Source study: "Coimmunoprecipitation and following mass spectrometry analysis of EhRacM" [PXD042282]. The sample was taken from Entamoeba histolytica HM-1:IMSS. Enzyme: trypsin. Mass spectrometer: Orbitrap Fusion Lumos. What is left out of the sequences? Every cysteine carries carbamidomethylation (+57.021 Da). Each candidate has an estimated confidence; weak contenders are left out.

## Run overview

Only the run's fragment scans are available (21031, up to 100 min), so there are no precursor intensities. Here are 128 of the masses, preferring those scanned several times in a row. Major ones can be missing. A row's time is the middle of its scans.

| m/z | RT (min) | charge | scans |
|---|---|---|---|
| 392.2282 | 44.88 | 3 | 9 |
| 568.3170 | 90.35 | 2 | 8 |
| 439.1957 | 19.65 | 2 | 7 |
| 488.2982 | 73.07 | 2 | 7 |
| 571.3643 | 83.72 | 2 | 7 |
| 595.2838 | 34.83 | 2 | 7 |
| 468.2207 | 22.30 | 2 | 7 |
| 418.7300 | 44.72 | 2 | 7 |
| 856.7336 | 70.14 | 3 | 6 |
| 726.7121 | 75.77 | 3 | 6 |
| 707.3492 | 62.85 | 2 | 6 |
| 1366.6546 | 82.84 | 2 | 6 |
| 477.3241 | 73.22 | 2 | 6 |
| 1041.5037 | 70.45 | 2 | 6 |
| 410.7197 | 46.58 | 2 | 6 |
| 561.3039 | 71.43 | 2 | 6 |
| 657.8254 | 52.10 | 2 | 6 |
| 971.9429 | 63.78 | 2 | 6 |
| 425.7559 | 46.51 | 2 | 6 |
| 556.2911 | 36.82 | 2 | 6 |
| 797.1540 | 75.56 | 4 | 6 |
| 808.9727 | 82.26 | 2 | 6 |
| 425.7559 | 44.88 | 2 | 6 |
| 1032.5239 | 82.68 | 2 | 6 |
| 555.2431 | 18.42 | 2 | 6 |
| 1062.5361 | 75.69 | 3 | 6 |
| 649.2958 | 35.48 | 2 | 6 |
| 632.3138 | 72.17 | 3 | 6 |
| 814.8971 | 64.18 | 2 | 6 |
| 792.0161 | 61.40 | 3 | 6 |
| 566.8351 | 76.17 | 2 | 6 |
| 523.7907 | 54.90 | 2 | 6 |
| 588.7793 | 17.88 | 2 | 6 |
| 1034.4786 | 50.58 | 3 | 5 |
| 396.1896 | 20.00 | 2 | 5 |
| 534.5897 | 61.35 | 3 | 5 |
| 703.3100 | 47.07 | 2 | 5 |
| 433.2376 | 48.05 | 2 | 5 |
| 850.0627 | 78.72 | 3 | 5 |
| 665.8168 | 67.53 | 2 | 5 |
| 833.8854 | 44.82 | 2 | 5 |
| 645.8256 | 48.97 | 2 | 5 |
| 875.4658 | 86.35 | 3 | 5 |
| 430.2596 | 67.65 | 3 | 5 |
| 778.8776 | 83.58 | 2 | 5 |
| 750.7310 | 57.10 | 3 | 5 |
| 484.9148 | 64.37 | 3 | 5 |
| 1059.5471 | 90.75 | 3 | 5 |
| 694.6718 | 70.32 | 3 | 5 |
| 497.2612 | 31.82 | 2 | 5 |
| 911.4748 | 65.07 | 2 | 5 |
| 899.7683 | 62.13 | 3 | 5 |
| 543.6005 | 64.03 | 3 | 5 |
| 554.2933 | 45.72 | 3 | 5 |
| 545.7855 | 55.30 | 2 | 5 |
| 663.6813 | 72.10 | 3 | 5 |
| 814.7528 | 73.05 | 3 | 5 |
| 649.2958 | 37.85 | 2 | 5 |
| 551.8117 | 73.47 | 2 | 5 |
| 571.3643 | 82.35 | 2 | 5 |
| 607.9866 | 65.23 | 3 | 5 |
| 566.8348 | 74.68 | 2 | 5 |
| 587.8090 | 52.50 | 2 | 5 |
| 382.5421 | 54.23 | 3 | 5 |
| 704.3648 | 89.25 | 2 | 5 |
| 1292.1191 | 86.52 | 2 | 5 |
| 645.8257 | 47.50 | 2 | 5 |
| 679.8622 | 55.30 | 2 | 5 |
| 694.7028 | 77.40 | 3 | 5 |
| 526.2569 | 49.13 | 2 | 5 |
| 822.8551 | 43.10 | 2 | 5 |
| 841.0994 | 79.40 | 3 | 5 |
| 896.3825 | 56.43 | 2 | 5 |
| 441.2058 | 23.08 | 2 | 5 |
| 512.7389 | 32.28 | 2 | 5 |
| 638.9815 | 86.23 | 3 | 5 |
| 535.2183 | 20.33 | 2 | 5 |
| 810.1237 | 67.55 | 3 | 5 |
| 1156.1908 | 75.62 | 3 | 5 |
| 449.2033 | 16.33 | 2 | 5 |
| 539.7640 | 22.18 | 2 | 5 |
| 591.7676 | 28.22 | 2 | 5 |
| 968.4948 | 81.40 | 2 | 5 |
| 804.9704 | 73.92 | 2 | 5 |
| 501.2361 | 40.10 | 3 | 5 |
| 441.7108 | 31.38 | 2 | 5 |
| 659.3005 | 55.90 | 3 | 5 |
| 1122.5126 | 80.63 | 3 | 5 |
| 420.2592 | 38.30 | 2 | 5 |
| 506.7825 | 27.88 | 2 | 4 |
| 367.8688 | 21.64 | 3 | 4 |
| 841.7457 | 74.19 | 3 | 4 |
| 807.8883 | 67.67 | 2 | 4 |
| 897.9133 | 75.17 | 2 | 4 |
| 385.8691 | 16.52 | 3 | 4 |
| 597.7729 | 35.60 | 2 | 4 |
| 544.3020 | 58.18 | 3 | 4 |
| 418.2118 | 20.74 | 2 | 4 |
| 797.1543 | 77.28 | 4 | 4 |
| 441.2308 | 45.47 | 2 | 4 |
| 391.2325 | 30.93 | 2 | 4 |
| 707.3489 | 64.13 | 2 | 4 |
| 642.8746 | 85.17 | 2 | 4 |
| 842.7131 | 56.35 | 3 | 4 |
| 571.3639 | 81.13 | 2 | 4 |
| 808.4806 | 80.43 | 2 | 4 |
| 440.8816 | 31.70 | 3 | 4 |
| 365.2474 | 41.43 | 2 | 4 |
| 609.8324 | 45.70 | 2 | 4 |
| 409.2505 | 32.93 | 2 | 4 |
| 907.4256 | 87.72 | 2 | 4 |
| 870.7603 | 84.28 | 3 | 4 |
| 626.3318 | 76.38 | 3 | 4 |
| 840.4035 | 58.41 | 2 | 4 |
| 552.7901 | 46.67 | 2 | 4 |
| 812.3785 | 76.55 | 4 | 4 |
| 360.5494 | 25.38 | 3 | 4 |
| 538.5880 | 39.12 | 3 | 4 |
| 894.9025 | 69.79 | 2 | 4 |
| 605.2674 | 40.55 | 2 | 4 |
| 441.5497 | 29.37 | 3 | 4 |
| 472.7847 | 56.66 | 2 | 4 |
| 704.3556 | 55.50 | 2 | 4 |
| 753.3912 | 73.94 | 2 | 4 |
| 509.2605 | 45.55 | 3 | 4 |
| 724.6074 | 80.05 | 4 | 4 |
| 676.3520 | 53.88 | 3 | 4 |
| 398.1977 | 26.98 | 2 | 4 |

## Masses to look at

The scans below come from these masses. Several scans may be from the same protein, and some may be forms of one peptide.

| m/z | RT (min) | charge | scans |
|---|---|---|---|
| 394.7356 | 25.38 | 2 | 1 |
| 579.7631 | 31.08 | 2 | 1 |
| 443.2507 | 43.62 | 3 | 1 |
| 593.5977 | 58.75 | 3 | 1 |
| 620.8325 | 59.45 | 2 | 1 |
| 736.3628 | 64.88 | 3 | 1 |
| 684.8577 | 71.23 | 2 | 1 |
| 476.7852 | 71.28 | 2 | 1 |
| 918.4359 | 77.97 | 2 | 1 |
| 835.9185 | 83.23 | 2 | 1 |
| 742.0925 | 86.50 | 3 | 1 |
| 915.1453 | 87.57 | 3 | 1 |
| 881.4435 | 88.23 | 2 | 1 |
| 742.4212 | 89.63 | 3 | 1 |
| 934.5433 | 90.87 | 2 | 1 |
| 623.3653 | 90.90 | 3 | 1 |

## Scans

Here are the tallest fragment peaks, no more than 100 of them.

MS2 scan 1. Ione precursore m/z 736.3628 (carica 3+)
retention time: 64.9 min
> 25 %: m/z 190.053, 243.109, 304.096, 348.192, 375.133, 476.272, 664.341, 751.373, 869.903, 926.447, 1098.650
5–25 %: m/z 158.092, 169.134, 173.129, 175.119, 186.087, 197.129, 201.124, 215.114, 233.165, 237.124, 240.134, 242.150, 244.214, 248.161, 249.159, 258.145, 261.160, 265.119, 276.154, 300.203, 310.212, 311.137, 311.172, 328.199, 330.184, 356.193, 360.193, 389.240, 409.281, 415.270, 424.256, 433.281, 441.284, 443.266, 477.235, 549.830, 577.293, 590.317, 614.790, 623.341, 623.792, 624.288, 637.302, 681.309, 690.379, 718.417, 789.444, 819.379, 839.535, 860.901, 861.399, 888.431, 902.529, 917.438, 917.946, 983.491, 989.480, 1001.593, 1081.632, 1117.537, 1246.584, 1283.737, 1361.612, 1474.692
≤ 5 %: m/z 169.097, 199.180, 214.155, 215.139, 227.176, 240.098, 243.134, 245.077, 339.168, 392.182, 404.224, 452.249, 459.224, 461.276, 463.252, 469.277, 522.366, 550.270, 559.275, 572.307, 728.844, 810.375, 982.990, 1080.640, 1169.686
Candidate sequences:
1) GGQLLTYLDEQTHSPYQTR, probability 0.99
From: Tubulin interacting protein, putative (EHI_103790, C4LVM1)
Explained peaks:
158.092	y_1-NH3
175.119	y_1
215.114	a_3
243.109	b_3
328.199	a_4
339.168	b_4-NH3
356.193	b_4
392.182	internal YLD
404.224	y_3
441.284	a_5
452.249	b_5-NH3
469.277	b_5
559.275	y_9++
614.790	y_10-H2O++
623.792	y_10++
624.288	y_10++ iso1
664.341	y_5
681.309	y_11++
751.373	y_6
810.375	y_13-H2O++
819.379	y_13++
860.901	y_14-H2O++
861.399	y_14-NH3++
869.903	y_14++
888.431	y_7
917.438	y_15-H2O++
917.946	y_15-H2O++ iso1
926.447	y_15++
982.990	y_16++
983.491	y_16++ iso1
989.480	y_8
1117.537	y_9
1246.584	y_10
1361.612	y_11
1474.692	y_12

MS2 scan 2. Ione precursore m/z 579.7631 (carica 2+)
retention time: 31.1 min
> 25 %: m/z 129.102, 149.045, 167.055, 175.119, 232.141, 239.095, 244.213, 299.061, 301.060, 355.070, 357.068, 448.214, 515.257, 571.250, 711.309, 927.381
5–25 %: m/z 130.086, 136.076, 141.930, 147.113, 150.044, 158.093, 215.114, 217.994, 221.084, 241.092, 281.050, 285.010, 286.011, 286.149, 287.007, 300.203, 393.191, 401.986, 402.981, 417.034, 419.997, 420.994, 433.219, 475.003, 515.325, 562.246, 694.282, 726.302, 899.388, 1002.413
Candidate sequences:
1) RFEYDSEGR, probability 0.99
From: Uncharacterized protein (EHI_154280, C4M592)
Explained peaks:
136.076	immonium Y
158.093	y_1-NH3
175.119	y_1
215.114	y_2-NH3
232.141	y_2
433.219	b_3
448.214	y_4
571.250	prec-NH3++
694.282	b_5-NH3
711.309	b_5
726.302	y_6
899.388	a_7
927.381	b_7
1002.413	y_8

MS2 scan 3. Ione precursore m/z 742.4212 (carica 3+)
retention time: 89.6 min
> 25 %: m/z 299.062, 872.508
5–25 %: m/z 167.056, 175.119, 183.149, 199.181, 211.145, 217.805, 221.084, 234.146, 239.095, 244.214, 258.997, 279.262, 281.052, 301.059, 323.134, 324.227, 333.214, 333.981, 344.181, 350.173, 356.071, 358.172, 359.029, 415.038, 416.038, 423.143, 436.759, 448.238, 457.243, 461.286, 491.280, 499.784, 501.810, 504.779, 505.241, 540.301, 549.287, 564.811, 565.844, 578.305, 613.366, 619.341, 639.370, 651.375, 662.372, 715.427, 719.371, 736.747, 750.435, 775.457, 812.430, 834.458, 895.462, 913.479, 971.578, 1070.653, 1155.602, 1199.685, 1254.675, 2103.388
Candidate sequences:
1) N[Deamidated]NKFPPLTLEVVPLLSEVSK, probability 0.55
2) NN[Deamidated]KFPPLTLEVVPLLSEVSK, probability 0.45
From: Tubulin interacting protein, putative (EHI_103790, C4LVM1)
Explained peaks under the best match:
183.149	internal PL-CO
211.145	internal PL
234.146	y_2
324.227	internal PLL
333.214	y_3
344.181	internal TLE
350.173	b_6++
358.172	b_3
436.759	y_8++
448.238	b_8-H2O++
457.243	b_8++
504.779	b_9-H2O++
505.241	b_4
540.301	internal PLLSE
549.287	y_5
578.305	b_10++
639.370	internal PLLSEV
651.375	internal PPLTLE
662.372	y_6
736.747	prec-NH3+++
775.457	y_7
812.430	b_7
872.508	y_8
895.462	b_8-H2O
913.479	b_8
971.578	y_9
1070.653	y_10
1155.602	b_10
1199.685	y_11
1254.675	b_11

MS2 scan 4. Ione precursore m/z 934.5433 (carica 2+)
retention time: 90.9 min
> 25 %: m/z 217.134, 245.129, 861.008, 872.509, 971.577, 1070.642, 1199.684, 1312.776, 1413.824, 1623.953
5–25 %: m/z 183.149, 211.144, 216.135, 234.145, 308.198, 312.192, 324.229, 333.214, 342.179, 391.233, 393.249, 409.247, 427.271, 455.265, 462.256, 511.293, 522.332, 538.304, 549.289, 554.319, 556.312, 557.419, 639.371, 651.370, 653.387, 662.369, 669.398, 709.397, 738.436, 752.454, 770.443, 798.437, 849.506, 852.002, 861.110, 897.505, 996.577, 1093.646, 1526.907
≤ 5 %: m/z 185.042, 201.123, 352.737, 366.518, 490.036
Candidate sequences:
1) FPPLTLEVVPLLSEVSK, probability 0.99
From: Tubulin interacting protein, putative (EHI_103790, C4LVM1)
Explained peaks:
183.149	internal PL-CO
201.123	internal LS
211.144	internal PL
216.135	y_2-H2O
217.134	a_2
234.145	y_2
245.129	b_2
308.198	internal PPL
312.192	internal PLT
324.229	internal PLL
333.214	y_3
342.179	b_3
409.247	internal PPLT
427.271	a_4
455.265	b_4
462.256	y_4
522.332	internal PPLTL
538.304	b_5-H2O
549.289	y_5
554.319	internal PLTLE
556.312	b_5
639.371	internal PLLSEV
651.370	internal PPLTLE
653.387	internal PLTLEV
662.369	y_6
669.398	b_6
770.443	a_7
798.437	b_7
852.002	y_16-H2O++
861.008	y_16++
872.509	y_8
897.505	b_8
971.577	y_9
996.577	b_9
1070.642	y_10
1199.684	y_11
1312.776	y_12
1413.824	y_13
1526.907	y_14
1623.953	y_15

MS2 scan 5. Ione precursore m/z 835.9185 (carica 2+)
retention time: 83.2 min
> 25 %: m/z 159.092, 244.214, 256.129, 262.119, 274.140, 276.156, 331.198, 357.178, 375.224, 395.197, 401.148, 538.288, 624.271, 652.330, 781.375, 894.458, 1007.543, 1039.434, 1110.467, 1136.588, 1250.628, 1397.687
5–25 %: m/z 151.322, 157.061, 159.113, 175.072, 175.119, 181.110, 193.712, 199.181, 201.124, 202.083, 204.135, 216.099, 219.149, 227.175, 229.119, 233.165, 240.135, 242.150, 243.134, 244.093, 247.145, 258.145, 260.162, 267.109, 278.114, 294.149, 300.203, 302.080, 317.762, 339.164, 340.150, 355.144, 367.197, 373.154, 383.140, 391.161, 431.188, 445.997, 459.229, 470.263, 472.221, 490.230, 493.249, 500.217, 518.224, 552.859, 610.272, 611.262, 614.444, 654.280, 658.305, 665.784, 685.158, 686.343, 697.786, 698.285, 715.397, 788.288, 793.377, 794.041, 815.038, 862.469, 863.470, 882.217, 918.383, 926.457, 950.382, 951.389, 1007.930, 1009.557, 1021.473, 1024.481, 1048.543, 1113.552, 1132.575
Candidate sequences:
1) SSVFNELLENYVEK, probability 0.99
From: GTP-binding protein, putative (EHI_023210, C4LUN2)
Explained peaks:
157.061	b_2-H2O
175.072	b_2
256.129	b_3-H2O
258.145	y_2-H2O
274.140	b_3
276.156	y_2
339.164	internal NEL-H2O
357.178	internal NEL
373.154	internal FNE-H2O
375.224	y_3
391.161	internal FNE
470.263	internal NELL
490.230	internal VFNE
518.224	b_5-NH3
538.288	y_4
652.330	y_5
781.375	y_6
894.458	y_7
1007.543	y_8
1136.588	y_9
1250.628	y_10
1397.687	y_11

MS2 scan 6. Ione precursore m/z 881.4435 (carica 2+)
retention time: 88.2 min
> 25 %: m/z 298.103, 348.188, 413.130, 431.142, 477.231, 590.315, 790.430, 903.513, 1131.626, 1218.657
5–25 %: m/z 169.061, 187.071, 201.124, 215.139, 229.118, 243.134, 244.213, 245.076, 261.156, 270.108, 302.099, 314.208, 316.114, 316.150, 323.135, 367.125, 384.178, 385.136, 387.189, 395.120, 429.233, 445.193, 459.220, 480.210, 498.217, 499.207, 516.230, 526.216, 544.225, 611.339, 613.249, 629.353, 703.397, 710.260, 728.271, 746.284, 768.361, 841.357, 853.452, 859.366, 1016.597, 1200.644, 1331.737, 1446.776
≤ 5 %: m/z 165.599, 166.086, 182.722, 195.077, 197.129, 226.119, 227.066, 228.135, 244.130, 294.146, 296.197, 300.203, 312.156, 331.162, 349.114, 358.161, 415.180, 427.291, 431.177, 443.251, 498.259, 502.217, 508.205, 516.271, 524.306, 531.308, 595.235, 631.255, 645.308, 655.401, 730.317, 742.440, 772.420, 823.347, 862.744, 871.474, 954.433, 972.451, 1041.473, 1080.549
Candidate sequences:
1) EGEDISDLISLIESNK, probability 0.99
From: Tubulin interacting protein, putative (EHI_103790, C4LVM1)
Explained peaks:
169.061	b_2-H2O
187.071	b_2
201.124	internal IS
215.139	internal IE-CO
227.066	internal ED-H2O
229.118	internal DI
243.134	internal IE
244.130	y_2-NH3
245.076	internal ED
261.156	y_2
296.197	internal LIS-H2O
298.103	b_3-H2O
302.099	internal GED
314.208	internal LIS
316.114	b_3
316.150	internal DIS
331.162	y_3-NH3
348.188	y_3
358.161	internal EDI
413.130	b_4-H2O
415.180	internal GEDI
427.291	internal LISL
429.233	internal ISDL
431.142	b_4
431.177	internal DISD
443.251	y_8-H2O++
445.193	internal EDIS
459.220	y_4-H2O
477.231	y_4
516.230	a_5
526.216	b_5-H2O
544.225	b_5
590.315	y_5
613.249	b_6-H2O
631.255	b_6
703.397	y_6
728.271	b_7-H2O
746.284	b_7
772.420	y_7-H2O
790.430	y_7
841.357	b_8-H2O
859.366	b_8
903.513	y_8
954.433	b_9-H2O
972.451	b_9
1016.597	y_9
1041.473	b_10-H2O
1131.626	y_10
1200.644	y_11-H2O
1218.657	y_11
1331.737	y_12
1446.776	y_13

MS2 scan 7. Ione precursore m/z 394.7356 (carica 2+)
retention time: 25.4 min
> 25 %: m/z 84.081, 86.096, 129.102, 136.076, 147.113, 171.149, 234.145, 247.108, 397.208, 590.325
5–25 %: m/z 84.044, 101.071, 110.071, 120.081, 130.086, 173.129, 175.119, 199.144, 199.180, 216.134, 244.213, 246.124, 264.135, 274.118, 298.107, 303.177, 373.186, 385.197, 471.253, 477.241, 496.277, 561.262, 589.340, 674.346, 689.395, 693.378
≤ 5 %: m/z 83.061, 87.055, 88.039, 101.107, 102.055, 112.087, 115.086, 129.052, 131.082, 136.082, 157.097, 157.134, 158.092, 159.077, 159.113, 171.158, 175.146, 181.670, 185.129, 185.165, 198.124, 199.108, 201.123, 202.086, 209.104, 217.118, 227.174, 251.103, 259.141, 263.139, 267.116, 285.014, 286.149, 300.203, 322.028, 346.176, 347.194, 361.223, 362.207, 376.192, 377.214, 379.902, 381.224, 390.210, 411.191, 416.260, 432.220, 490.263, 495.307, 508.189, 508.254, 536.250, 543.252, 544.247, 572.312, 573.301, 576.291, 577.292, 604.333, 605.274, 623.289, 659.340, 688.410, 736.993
Candidate sequences:
1) VVLSNTR, probability 0.85
From: ARF GTPase activating protein, putative (EHI_069440, C4LWN2)
Explained peaks:
86.096	immonium L/I
87.055	immonium N
112.087	immonium R-NH3
158.092	y_1-NH3
171.149	a_2
175.119	y_1
199.144	b_2
259.141	y_2-NH3
373.186	y_3-NH3
390.210	y_3
477.241	y_4
496.277	b_5-NH3
572.312	y_5-H2O
573.301	y_5-NH3
590.325	y_5
689.395	y_6

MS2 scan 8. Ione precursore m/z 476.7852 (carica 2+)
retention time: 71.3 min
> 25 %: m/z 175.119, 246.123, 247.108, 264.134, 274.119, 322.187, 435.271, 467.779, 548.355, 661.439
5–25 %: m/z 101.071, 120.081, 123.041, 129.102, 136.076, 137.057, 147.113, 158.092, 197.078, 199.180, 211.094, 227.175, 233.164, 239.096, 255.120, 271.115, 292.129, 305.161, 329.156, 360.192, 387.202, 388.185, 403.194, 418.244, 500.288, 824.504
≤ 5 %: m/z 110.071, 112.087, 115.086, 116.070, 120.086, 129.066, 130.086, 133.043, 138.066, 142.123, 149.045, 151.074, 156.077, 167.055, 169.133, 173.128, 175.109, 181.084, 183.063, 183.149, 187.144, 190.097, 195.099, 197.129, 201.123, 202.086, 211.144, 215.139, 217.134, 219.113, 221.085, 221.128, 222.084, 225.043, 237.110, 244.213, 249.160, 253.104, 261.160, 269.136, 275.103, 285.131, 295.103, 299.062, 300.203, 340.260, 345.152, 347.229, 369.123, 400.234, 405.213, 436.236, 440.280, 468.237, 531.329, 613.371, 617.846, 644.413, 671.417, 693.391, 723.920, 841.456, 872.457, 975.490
Candidate sequences:
1) QYILLFR, probability 0.99
From: Tubulin interacting protein, putative (EHI_103790, C4LVM1)
Explained peaks:
101.071	a_1
112.087	immonium R-NH3
120.081	immonium F
136.076	immonium Y
158.092	y_1-NH3
175.119	y_1
199.180	internal IL-CO
227.175	internal IL
233.164	internal LF-CO
261.160	internal LF
264.134	a_2
274.119	b_2-H2O
275.103	b_2-NH3
292.129	b_2
305.161	y_2-NH3
322.187	y_2
340.260	internal ILL
387.202	b_3-H2O
388.185	b_3-NH3
405.213	b_3
418.244	y_3-NH3
435.271	y_3
467.779	prec-H2O++
500.288	b_4-H2O
531.329	y_4-NH3
548.355	y_4
613.371	b_5-H2O
644.413	y_5-NH3
661.439	y_5
824.504	y_6

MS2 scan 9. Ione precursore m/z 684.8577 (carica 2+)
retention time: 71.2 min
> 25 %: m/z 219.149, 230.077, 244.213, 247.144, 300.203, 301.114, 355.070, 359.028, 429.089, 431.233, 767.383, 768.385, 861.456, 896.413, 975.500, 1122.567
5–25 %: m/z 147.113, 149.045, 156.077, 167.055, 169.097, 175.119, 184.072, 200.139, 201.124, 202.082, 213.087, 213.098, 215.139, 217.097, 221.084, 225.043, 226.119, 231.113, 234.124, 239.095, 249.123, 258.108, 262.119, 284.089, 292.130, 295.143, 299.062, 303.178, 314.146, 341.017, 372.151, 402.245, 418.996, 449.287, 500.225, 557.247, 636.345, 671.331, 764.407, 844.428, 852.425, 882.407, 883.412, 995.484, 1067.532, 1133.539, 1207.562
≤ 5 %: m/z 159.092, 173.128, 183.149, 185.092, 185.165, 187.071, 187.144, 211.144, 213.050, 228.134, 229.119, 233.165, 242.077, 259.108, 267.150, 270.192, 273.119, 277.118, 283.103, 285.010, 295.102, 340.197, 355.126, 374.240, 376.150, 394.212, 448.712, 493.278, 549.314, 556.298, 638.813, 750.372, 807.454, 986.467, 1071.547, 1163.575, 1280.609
Candidate sequences:
1) VFFNPQSFVQR, probability 0.99
From: Tubulin interacting protein, putative (EHI_103790, C4LVM1)
Explained peaks:
175.119	y_1
219.149	a_2
247.144	b_2
303.178	y_2
394.212	b_3
402.245	y_3
431.233	y_7++
549.314	y_4
636.345	y_5
764.407	y_6
844.428	y_7-NH3
861.456	y_7
975.500	y_8
1122.567	y_9

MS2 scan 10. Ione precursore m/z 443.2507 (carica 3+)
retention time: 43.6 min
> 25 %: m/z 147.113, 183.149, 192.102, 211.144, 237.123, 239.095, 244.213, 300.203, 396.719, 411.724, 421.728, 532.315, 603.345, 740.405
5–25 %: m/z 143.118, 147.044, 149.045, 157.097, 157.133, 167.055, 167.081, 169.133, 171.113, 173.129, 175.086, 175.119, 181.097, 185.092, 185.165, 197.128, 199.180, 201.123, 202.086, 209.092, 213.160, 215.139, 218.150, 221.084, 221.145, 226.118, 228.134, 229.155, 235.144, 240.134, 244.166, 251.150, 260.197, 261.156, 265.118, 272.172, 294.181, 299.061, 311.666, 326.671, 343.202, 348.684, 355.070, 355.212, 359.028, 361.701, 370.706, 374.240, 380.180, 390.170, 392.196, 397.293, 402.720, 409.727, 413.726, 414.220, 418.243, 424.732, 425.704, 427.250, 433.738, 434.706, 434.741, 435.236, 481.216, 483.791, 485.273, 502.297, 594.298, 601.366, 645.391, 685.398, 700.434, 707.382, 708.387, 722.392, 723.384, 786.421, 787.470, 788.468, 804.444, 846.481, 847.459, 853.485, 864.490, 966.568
Candidate sequences:
1) YTPLIHTQNIK, probability 0.99
From: Tubulin interacting protein, putative (EHI_103790, C4LVM1)
Explained peaks:
147.113	y_1
237.123	a_2
260.197	y_2
265.118	b_2
355.212	y_9+++
361.701	y_6-H2O++
370.706	y_6++
374.240	y_3
413.726	b_7++
418.243	y_7-H2O++
427.250	y_7++
481.216	internal HTQN
483.791	y_8++
485.273	y_4-NH3
502.297	y_4
532.315	y_9++
603.345	y_5
707.382	b_6-H2O
722.392	y_6-H2O
723.384	y_6-NH3
740.405	y_6
853.485	y_7
966.568	y_8

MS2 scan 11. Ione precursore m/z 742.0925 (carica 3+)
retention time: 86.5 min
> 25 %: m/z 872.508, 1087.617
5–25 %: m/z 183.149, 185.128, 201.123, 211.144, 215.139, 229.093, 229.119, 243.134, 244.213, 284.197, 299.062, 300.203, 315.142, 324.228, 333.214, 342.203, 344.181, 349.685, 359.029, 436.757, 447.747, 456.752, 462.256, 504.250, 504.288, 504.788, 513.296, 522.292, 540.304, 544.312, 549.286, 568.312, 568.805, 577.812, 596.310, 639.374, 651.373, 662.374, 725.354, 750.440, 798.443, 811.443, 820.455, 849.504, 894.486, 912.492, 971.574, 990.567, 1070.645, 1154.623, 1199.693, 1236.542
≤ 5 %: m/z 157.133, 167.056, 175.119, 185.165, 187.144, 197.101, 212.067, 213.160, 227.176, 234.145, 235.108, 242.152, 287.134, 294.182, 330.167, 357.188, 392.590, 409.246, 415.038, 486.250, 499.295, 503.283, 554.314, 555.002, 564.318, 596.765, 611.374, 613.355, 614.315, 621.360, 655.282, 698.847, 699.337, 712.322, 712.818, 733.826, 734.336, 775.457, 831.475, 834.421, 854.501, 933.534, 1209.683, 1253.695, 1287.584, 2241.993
Against scan 4, this peptide measures about 356.18 Da heavier. The peaks in common include that scan's y_3, y_4, y_5, y_6, y_8, y_9, y_10 and y_11. Moved by the same mass: scan 4's b_4 to 811.443 (b_7 here), b_5 to 912.492 (b_8 here), b_7 to 1154.623 (b_10 here), b_8 to 1253.695 (b_11 here).
Candidate sequences:
1) NNKFPPLTLEVVPLLSEVSK, probability 0.99
From: Tubulin interacting protein, putative (EHI_103790, C4LVM1)
Explained peaks:
183.149	internal PL-CO
187.144	internal LT-CO
201.123	internal LS
211.144	internal PL
212.067	b_2-NH3
215.139	internal LT
227.176	internal LL
229.093	b_2
229.119	internal EV
234.145	y_2
243.134	internal LE
324.228	internal PLL
330.167	internal LSE
333.214	y_3
342.203	internal LEV
344.181	internal TLE
349.685	b_6++
357.188	b_3
409.246	internal PPLT
436.757	y_8++
447.747	b_8-H2O++
456.752	b_8++
462.256	y_4
486.250	b_4-H2O
504.250	b_4
504.288	b_9-H2O++
504.788	b_9-NH3++
513.296	b_9++
540.304	internal PLLSE
549.286	y_5
568.805	b_10-H2O++
577.812	b_10++
639.374	internal PLLSEV
651.373	internal PPLTLE
662.374	y_6
775.457	y_7
811.443	b_7
854.501	y_8-H2O
872.508	y_8
894.486	b_8-H2O
912.492	b_8
971.574	y_9
1070.645	y_10
1154.623	b_10
1199.693	y_11
1253.695	b_11

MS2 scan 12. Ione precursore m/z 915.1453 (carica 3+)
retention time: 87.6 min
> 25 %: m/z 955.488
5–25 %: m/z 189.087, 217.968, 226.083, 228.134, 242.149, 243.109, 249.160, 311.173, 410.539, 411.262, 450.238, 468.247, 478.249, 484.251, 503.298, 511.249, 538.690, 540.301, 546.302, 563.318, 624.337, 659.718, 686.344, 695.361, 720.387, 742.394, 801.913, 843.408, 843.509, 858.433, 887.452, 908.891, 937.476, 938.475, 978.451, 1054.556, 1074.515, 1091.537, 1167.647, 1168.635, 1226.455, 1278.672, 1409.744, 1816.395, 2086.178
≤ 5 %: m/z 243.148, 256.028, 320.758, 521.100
Candidate sequences:
1) STPSLLETTYLQNQLVPSFLNSYK, probability 0.90
From: Tubulin interacting protein, putative (EHI_103790, C4LVM1)
Explained peaks:
189.087	b_2
228.134	internal LN
242.149	internal LQ
243.109	internal QN
411.262	internal PSLL
468.247	b_5-H2O
478.249	y_8++
484.251	internal LQNQ
511.249	y_4
540.301	internal PSLLE
624.337	y_5
858.433	y_7
937.476	y_8-H2O
955.488	y_8
1054.556	y_9
1167.647	y_10
1278.672	y_11-NH3
1409.744	y_12

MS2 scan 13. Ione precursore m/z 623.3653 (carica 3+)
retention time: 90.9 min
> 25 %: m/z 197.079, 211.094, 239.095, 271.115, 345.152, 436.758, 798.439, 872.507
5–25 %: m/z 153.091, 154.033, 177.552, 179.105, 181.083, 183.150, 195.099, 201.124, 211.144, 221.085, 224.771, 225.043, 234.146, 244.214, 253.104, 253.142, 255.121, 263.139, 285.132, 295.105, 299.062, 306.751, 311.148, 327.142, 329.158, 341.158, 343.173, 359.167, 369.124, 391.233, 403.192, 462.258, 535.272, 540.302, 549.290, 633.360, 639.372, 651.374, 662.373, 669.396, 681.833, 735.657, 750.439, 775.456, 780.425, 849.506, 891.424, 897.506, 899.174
Same neutral mass as scan 4, at another charge and at about the same time. Shared peaks include that scan's b_6, b_7, b_8, y_2, y_4, y_5, y_6 and y_8.
Candidate sequences:
1) FPPLTLEVVPLLSEVSK, probability 0.99
From: Tubulin interacting protein, putative (EHI_103790, C4LVM1)
Explained peaks:
234.146	y_2
436.758	y_8++
462.258	y_4
540.302	internal PLLSE
549.290	y_5
639.372	internal PLLSEV
651.374	internal PPLTLE
662.373	y_6
669.396	b_6
775.456	y_7
780.425	b_7-H2O
798.439	b_7
872.507	y_8
897.506	b_8

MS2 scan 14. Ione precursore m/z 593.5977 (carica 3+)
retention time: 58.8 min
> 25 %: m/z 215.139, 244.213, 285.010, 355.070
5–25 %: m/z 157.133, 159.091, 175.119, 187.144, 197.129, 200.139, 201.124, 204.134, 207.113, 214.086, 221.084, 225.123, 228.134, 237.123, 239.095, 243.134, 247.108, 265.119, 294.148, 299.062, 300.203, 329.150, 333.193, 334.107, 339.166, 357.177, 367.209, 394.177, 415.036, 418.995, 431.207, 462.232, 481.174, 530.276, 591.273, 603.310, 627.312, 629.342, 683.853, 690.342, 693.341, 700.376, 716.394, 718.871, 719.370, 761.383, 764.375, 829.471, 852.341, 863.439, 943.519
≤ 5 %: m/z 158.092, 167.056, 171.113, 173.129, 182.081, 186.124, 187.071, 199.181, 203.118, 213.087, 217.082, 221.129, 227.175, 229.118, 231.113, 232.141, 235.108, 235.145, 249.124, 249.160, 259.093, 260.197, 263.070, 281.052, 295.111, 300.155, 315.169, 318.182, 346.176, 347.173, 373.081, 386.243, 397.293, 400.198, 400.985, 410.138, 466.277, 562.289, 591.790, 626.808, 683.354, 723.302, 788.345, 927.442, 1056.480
Candidate sequences:
1) FM[Oxidation]DALEEYAYVHM[Oxidation]K, probability 0.90
From: Tubulin interacting protein, putative (EHI_103790, C4LVM1)
Explained peaks:
231.113	b_2-CH4SO
294.148	y_2
295.111	b_2
347.173	y_5++
367.209	y_3-CH4SO
410.138	b_3
431.207	y_3
466.277	y_4-CH4SO
481.174	b_4
530.276	y_4
629.342	y_5-CH4SO
693.341	y_5
700.376	y_6-CH4SO
723.302	b_6
764.375	y_6
788.345	b_7-CH4SO
852.341	b_7
863.439	y_7-CH4SO
927.442	y_7
1056.480	y_8

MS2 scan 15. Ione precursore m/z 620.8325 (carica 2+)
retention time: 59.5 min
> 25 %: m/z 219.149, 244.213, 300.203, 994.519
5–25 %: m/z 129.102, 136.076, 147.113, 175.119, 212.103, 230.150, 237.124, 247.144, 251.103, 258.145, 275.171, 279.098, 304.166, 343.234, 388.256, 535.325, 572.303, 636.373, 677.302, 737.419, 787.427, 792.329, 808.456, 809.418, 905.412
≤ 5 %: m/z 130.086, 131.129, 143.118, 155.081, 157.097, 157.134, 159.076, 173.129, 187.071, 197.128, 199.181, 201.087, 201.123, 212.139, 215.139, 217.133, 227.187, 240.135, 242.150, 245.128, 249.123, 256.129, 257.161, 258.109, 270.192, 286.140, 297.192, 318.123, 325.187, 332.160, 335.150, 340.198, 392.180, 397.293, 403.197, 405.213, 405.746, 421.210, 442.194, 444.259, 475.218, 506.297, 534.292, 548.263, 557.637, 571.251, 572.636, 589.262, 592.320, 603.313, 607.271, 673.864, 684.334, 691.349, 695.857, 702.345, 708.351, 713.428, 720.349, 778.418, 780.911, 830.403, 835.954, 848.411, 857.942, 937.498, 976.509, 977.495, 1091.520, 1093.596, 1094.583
Candidate sequences:
1) FVGEATTFLQK, probability 0.99
From: Tubulin interacting protein, putative (EHI_103790, C4LVM1)
Explained peaks:
129.102	y_1-H2O
130.086	y_1-NH3
147.113	y_1
157.097	internal VG
159.076	internal GE-CO
187.071	internal GE
201.087	internal EA
219.149	a_2
242.150	internal LQ
247.144	b_2
249.123	internal TF
257.161	y_2-H2O
258.109	internal GEA
258.145	y_2-NH3
275.171	y_2
286.140	internal VGE
304.166	b_3
388.256	y_3
421.210	internal ATTF
535.325	y_4
636.373	y_5
737.419	y_6
808.456	y_7
937.498	y_8
976.509	y_9-H2O
977.495	y_9-NH3
994.519	y_9
1093.596	y_10

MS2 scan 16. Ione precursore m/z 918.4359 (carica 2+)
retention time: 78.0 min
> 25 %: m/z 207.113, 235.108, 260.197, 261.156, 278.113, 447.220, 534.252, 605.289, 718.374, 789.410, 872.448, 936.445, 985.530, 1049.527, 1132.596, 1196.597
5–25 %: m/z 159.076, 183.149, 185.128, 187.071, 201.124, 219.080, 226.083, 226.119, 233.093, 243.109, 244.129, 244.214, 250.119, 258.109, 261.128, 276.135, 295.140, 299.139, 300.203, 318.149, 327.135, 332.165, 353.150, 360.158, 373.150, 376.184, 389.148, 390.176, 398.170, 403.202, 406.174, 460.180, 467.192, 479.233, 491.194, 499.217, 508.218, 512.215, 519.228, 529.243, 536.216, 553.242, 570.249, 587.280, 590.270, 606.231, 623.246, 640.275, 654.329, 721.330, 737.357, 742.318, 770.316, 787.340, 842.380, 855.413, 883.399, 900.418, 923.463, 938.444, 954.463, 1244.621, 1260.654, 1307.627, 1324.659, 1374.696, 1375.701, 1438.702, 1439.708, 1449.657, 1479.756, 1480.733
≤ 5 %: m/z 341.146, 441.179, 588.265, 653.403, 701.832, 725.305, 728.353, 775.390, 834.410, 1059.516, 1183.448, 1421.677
Candidate sequences:
1) AYYNQFIM[Oxidation]AIASADNK, probability 0.99
From: Tubulin interacting protein, putative (EHI_103790, C4LVM1)
Explained peaks:
159.076	internal AS
185.128	internal AI
187.071	internal AD
207.113	a_2
219.080	internal M[Oxidation]A
235.108	b_2
243.109	internal NQ
244.129	y_2-NH3
250.119	internal YN-CO
261.128	internal IM[Oxidation]
261.156	y_2
276.135	internal QF
278.113	internal YN
299.139	internal YY-CO
327.135	internal YY
332.165	internal IM[Oxidation]A
376.184	y_3
390.176	internal NQF
398.170	b_3
403.202	internal M[Oxidation]AIA
406.174	internal YNQ
441.179	internal YYN
447.220	y_4
479.233	internal FIM[Oxidation]A
512.215	b_4
534.252	y_5
553.242	internal YNQF
587.280	y_6-H2O
588.265	y_6-NH3
605.289	y_6
623.246	b_5-NH3
640.275	b_5
718.374	y_7
770.316	b_6-NH3
787.340	b_6
789.410	y_8
872.448	y_9-CH4SO
883.399	b_7-NH3
900.418	b_7
936.445	y_9
985.530	y_10-CH4SO
1049.527	y_10
1132.596	y_11-CH4SO
1196.597	y_11
1260.654	y_12-CH4SO
1307.627	y_12-NH3
1324.659	y_12
1374.696	y_13-CH4SO
1375.701	y_13-CH4SO iso1
1421.677	y_13-NH3
1438.702	y_13
1439.708	y_13 iso1

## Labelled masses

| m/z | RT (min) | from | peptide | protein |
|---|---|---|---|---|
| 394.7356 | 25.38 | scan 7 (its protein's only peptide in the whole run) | VVLSNTR | ARF GTPase activating protein, putative (C4LWN2) (rests on one peptide) |
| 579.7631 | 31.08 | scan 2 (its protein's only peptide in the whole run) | RFEYDSEGR | Uncharacterized protein (C4M592) (rests on one peptide) |
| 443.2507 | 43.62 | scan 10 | YTPLIHTQNIK | Tubulin interacting protein, putative (C4LVM1) |
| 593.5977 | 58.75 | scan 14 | FM[Oxidation]DALEEYAYVHM[Oxidation]K | Tubulin interacting protein, putative (C4LVM1) |
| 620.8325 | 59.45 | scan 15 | FVGEATTFLQK | Tubulin interacting protein, putative (C4LVM1) |
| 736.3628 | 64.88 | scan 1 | GGQLLTYLDEQTHSPYQTR | Tubulin interacting protein, putative (C4LVM1) |
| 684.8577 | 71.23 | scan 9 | VFFNPQSFVQR | Tubulin interacting protein, putative (C4LVM1) |
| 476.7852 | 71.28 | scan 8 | QYILLFR | Tubulin interacting protein, putative (C4LVM1) |
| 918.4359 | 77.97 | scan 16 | AYYNQFIM[Oxidation]AIASADNK | Tubulin interacting protein, putative (C4LVM1) |
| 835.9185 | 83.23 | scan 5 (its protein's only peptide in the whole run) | SSVFNELLENYVEK | GTP-binding protein, putative (C4LUN2) (rests on one peptide) |
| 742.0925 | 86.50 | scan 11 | NNKFPPLTLEVVPLLSEVSK | Tubulin interacting protein, putative (C4LVM1) |
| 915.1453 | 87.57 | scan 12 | STPSLLETTYLQNQLVPSFLNSYK | Tubulin interacting protein, putative (C4LVM1) |
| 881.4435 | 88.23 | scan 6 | EGEDISDLISLIESNK | Tubulin interacting protein, putative (C4LVM1) |
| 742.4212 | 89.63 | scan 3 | N[Deamidated]NKFPPLTLEVVPLLSEVSK (site uncertain) | Tubulin interacting protein, putative (C4LVM1) |
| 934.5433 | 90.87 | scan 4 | FPPLTLEVVPLLSEVSK | Tubulin interacting protein, putative (C4LVM1) |
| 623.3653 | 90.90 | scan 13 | FPPLTLEVVPLLSEVSK | Tubulin interacting protein, putative (C4LVM1) |

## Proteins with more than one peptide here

- Scans 1, 3, 4, 6, 8, 9, 10, 11, 12, 13, 14, 15 and 16: 11 peptides of Tubulin interacting protein, putative (EHI_103790, C4LVM1). These scans cover residues 90-109, 119-129, 190-208, 249-272, 277-303, 336-353, 488-501 and 604-619 of its 648 residues.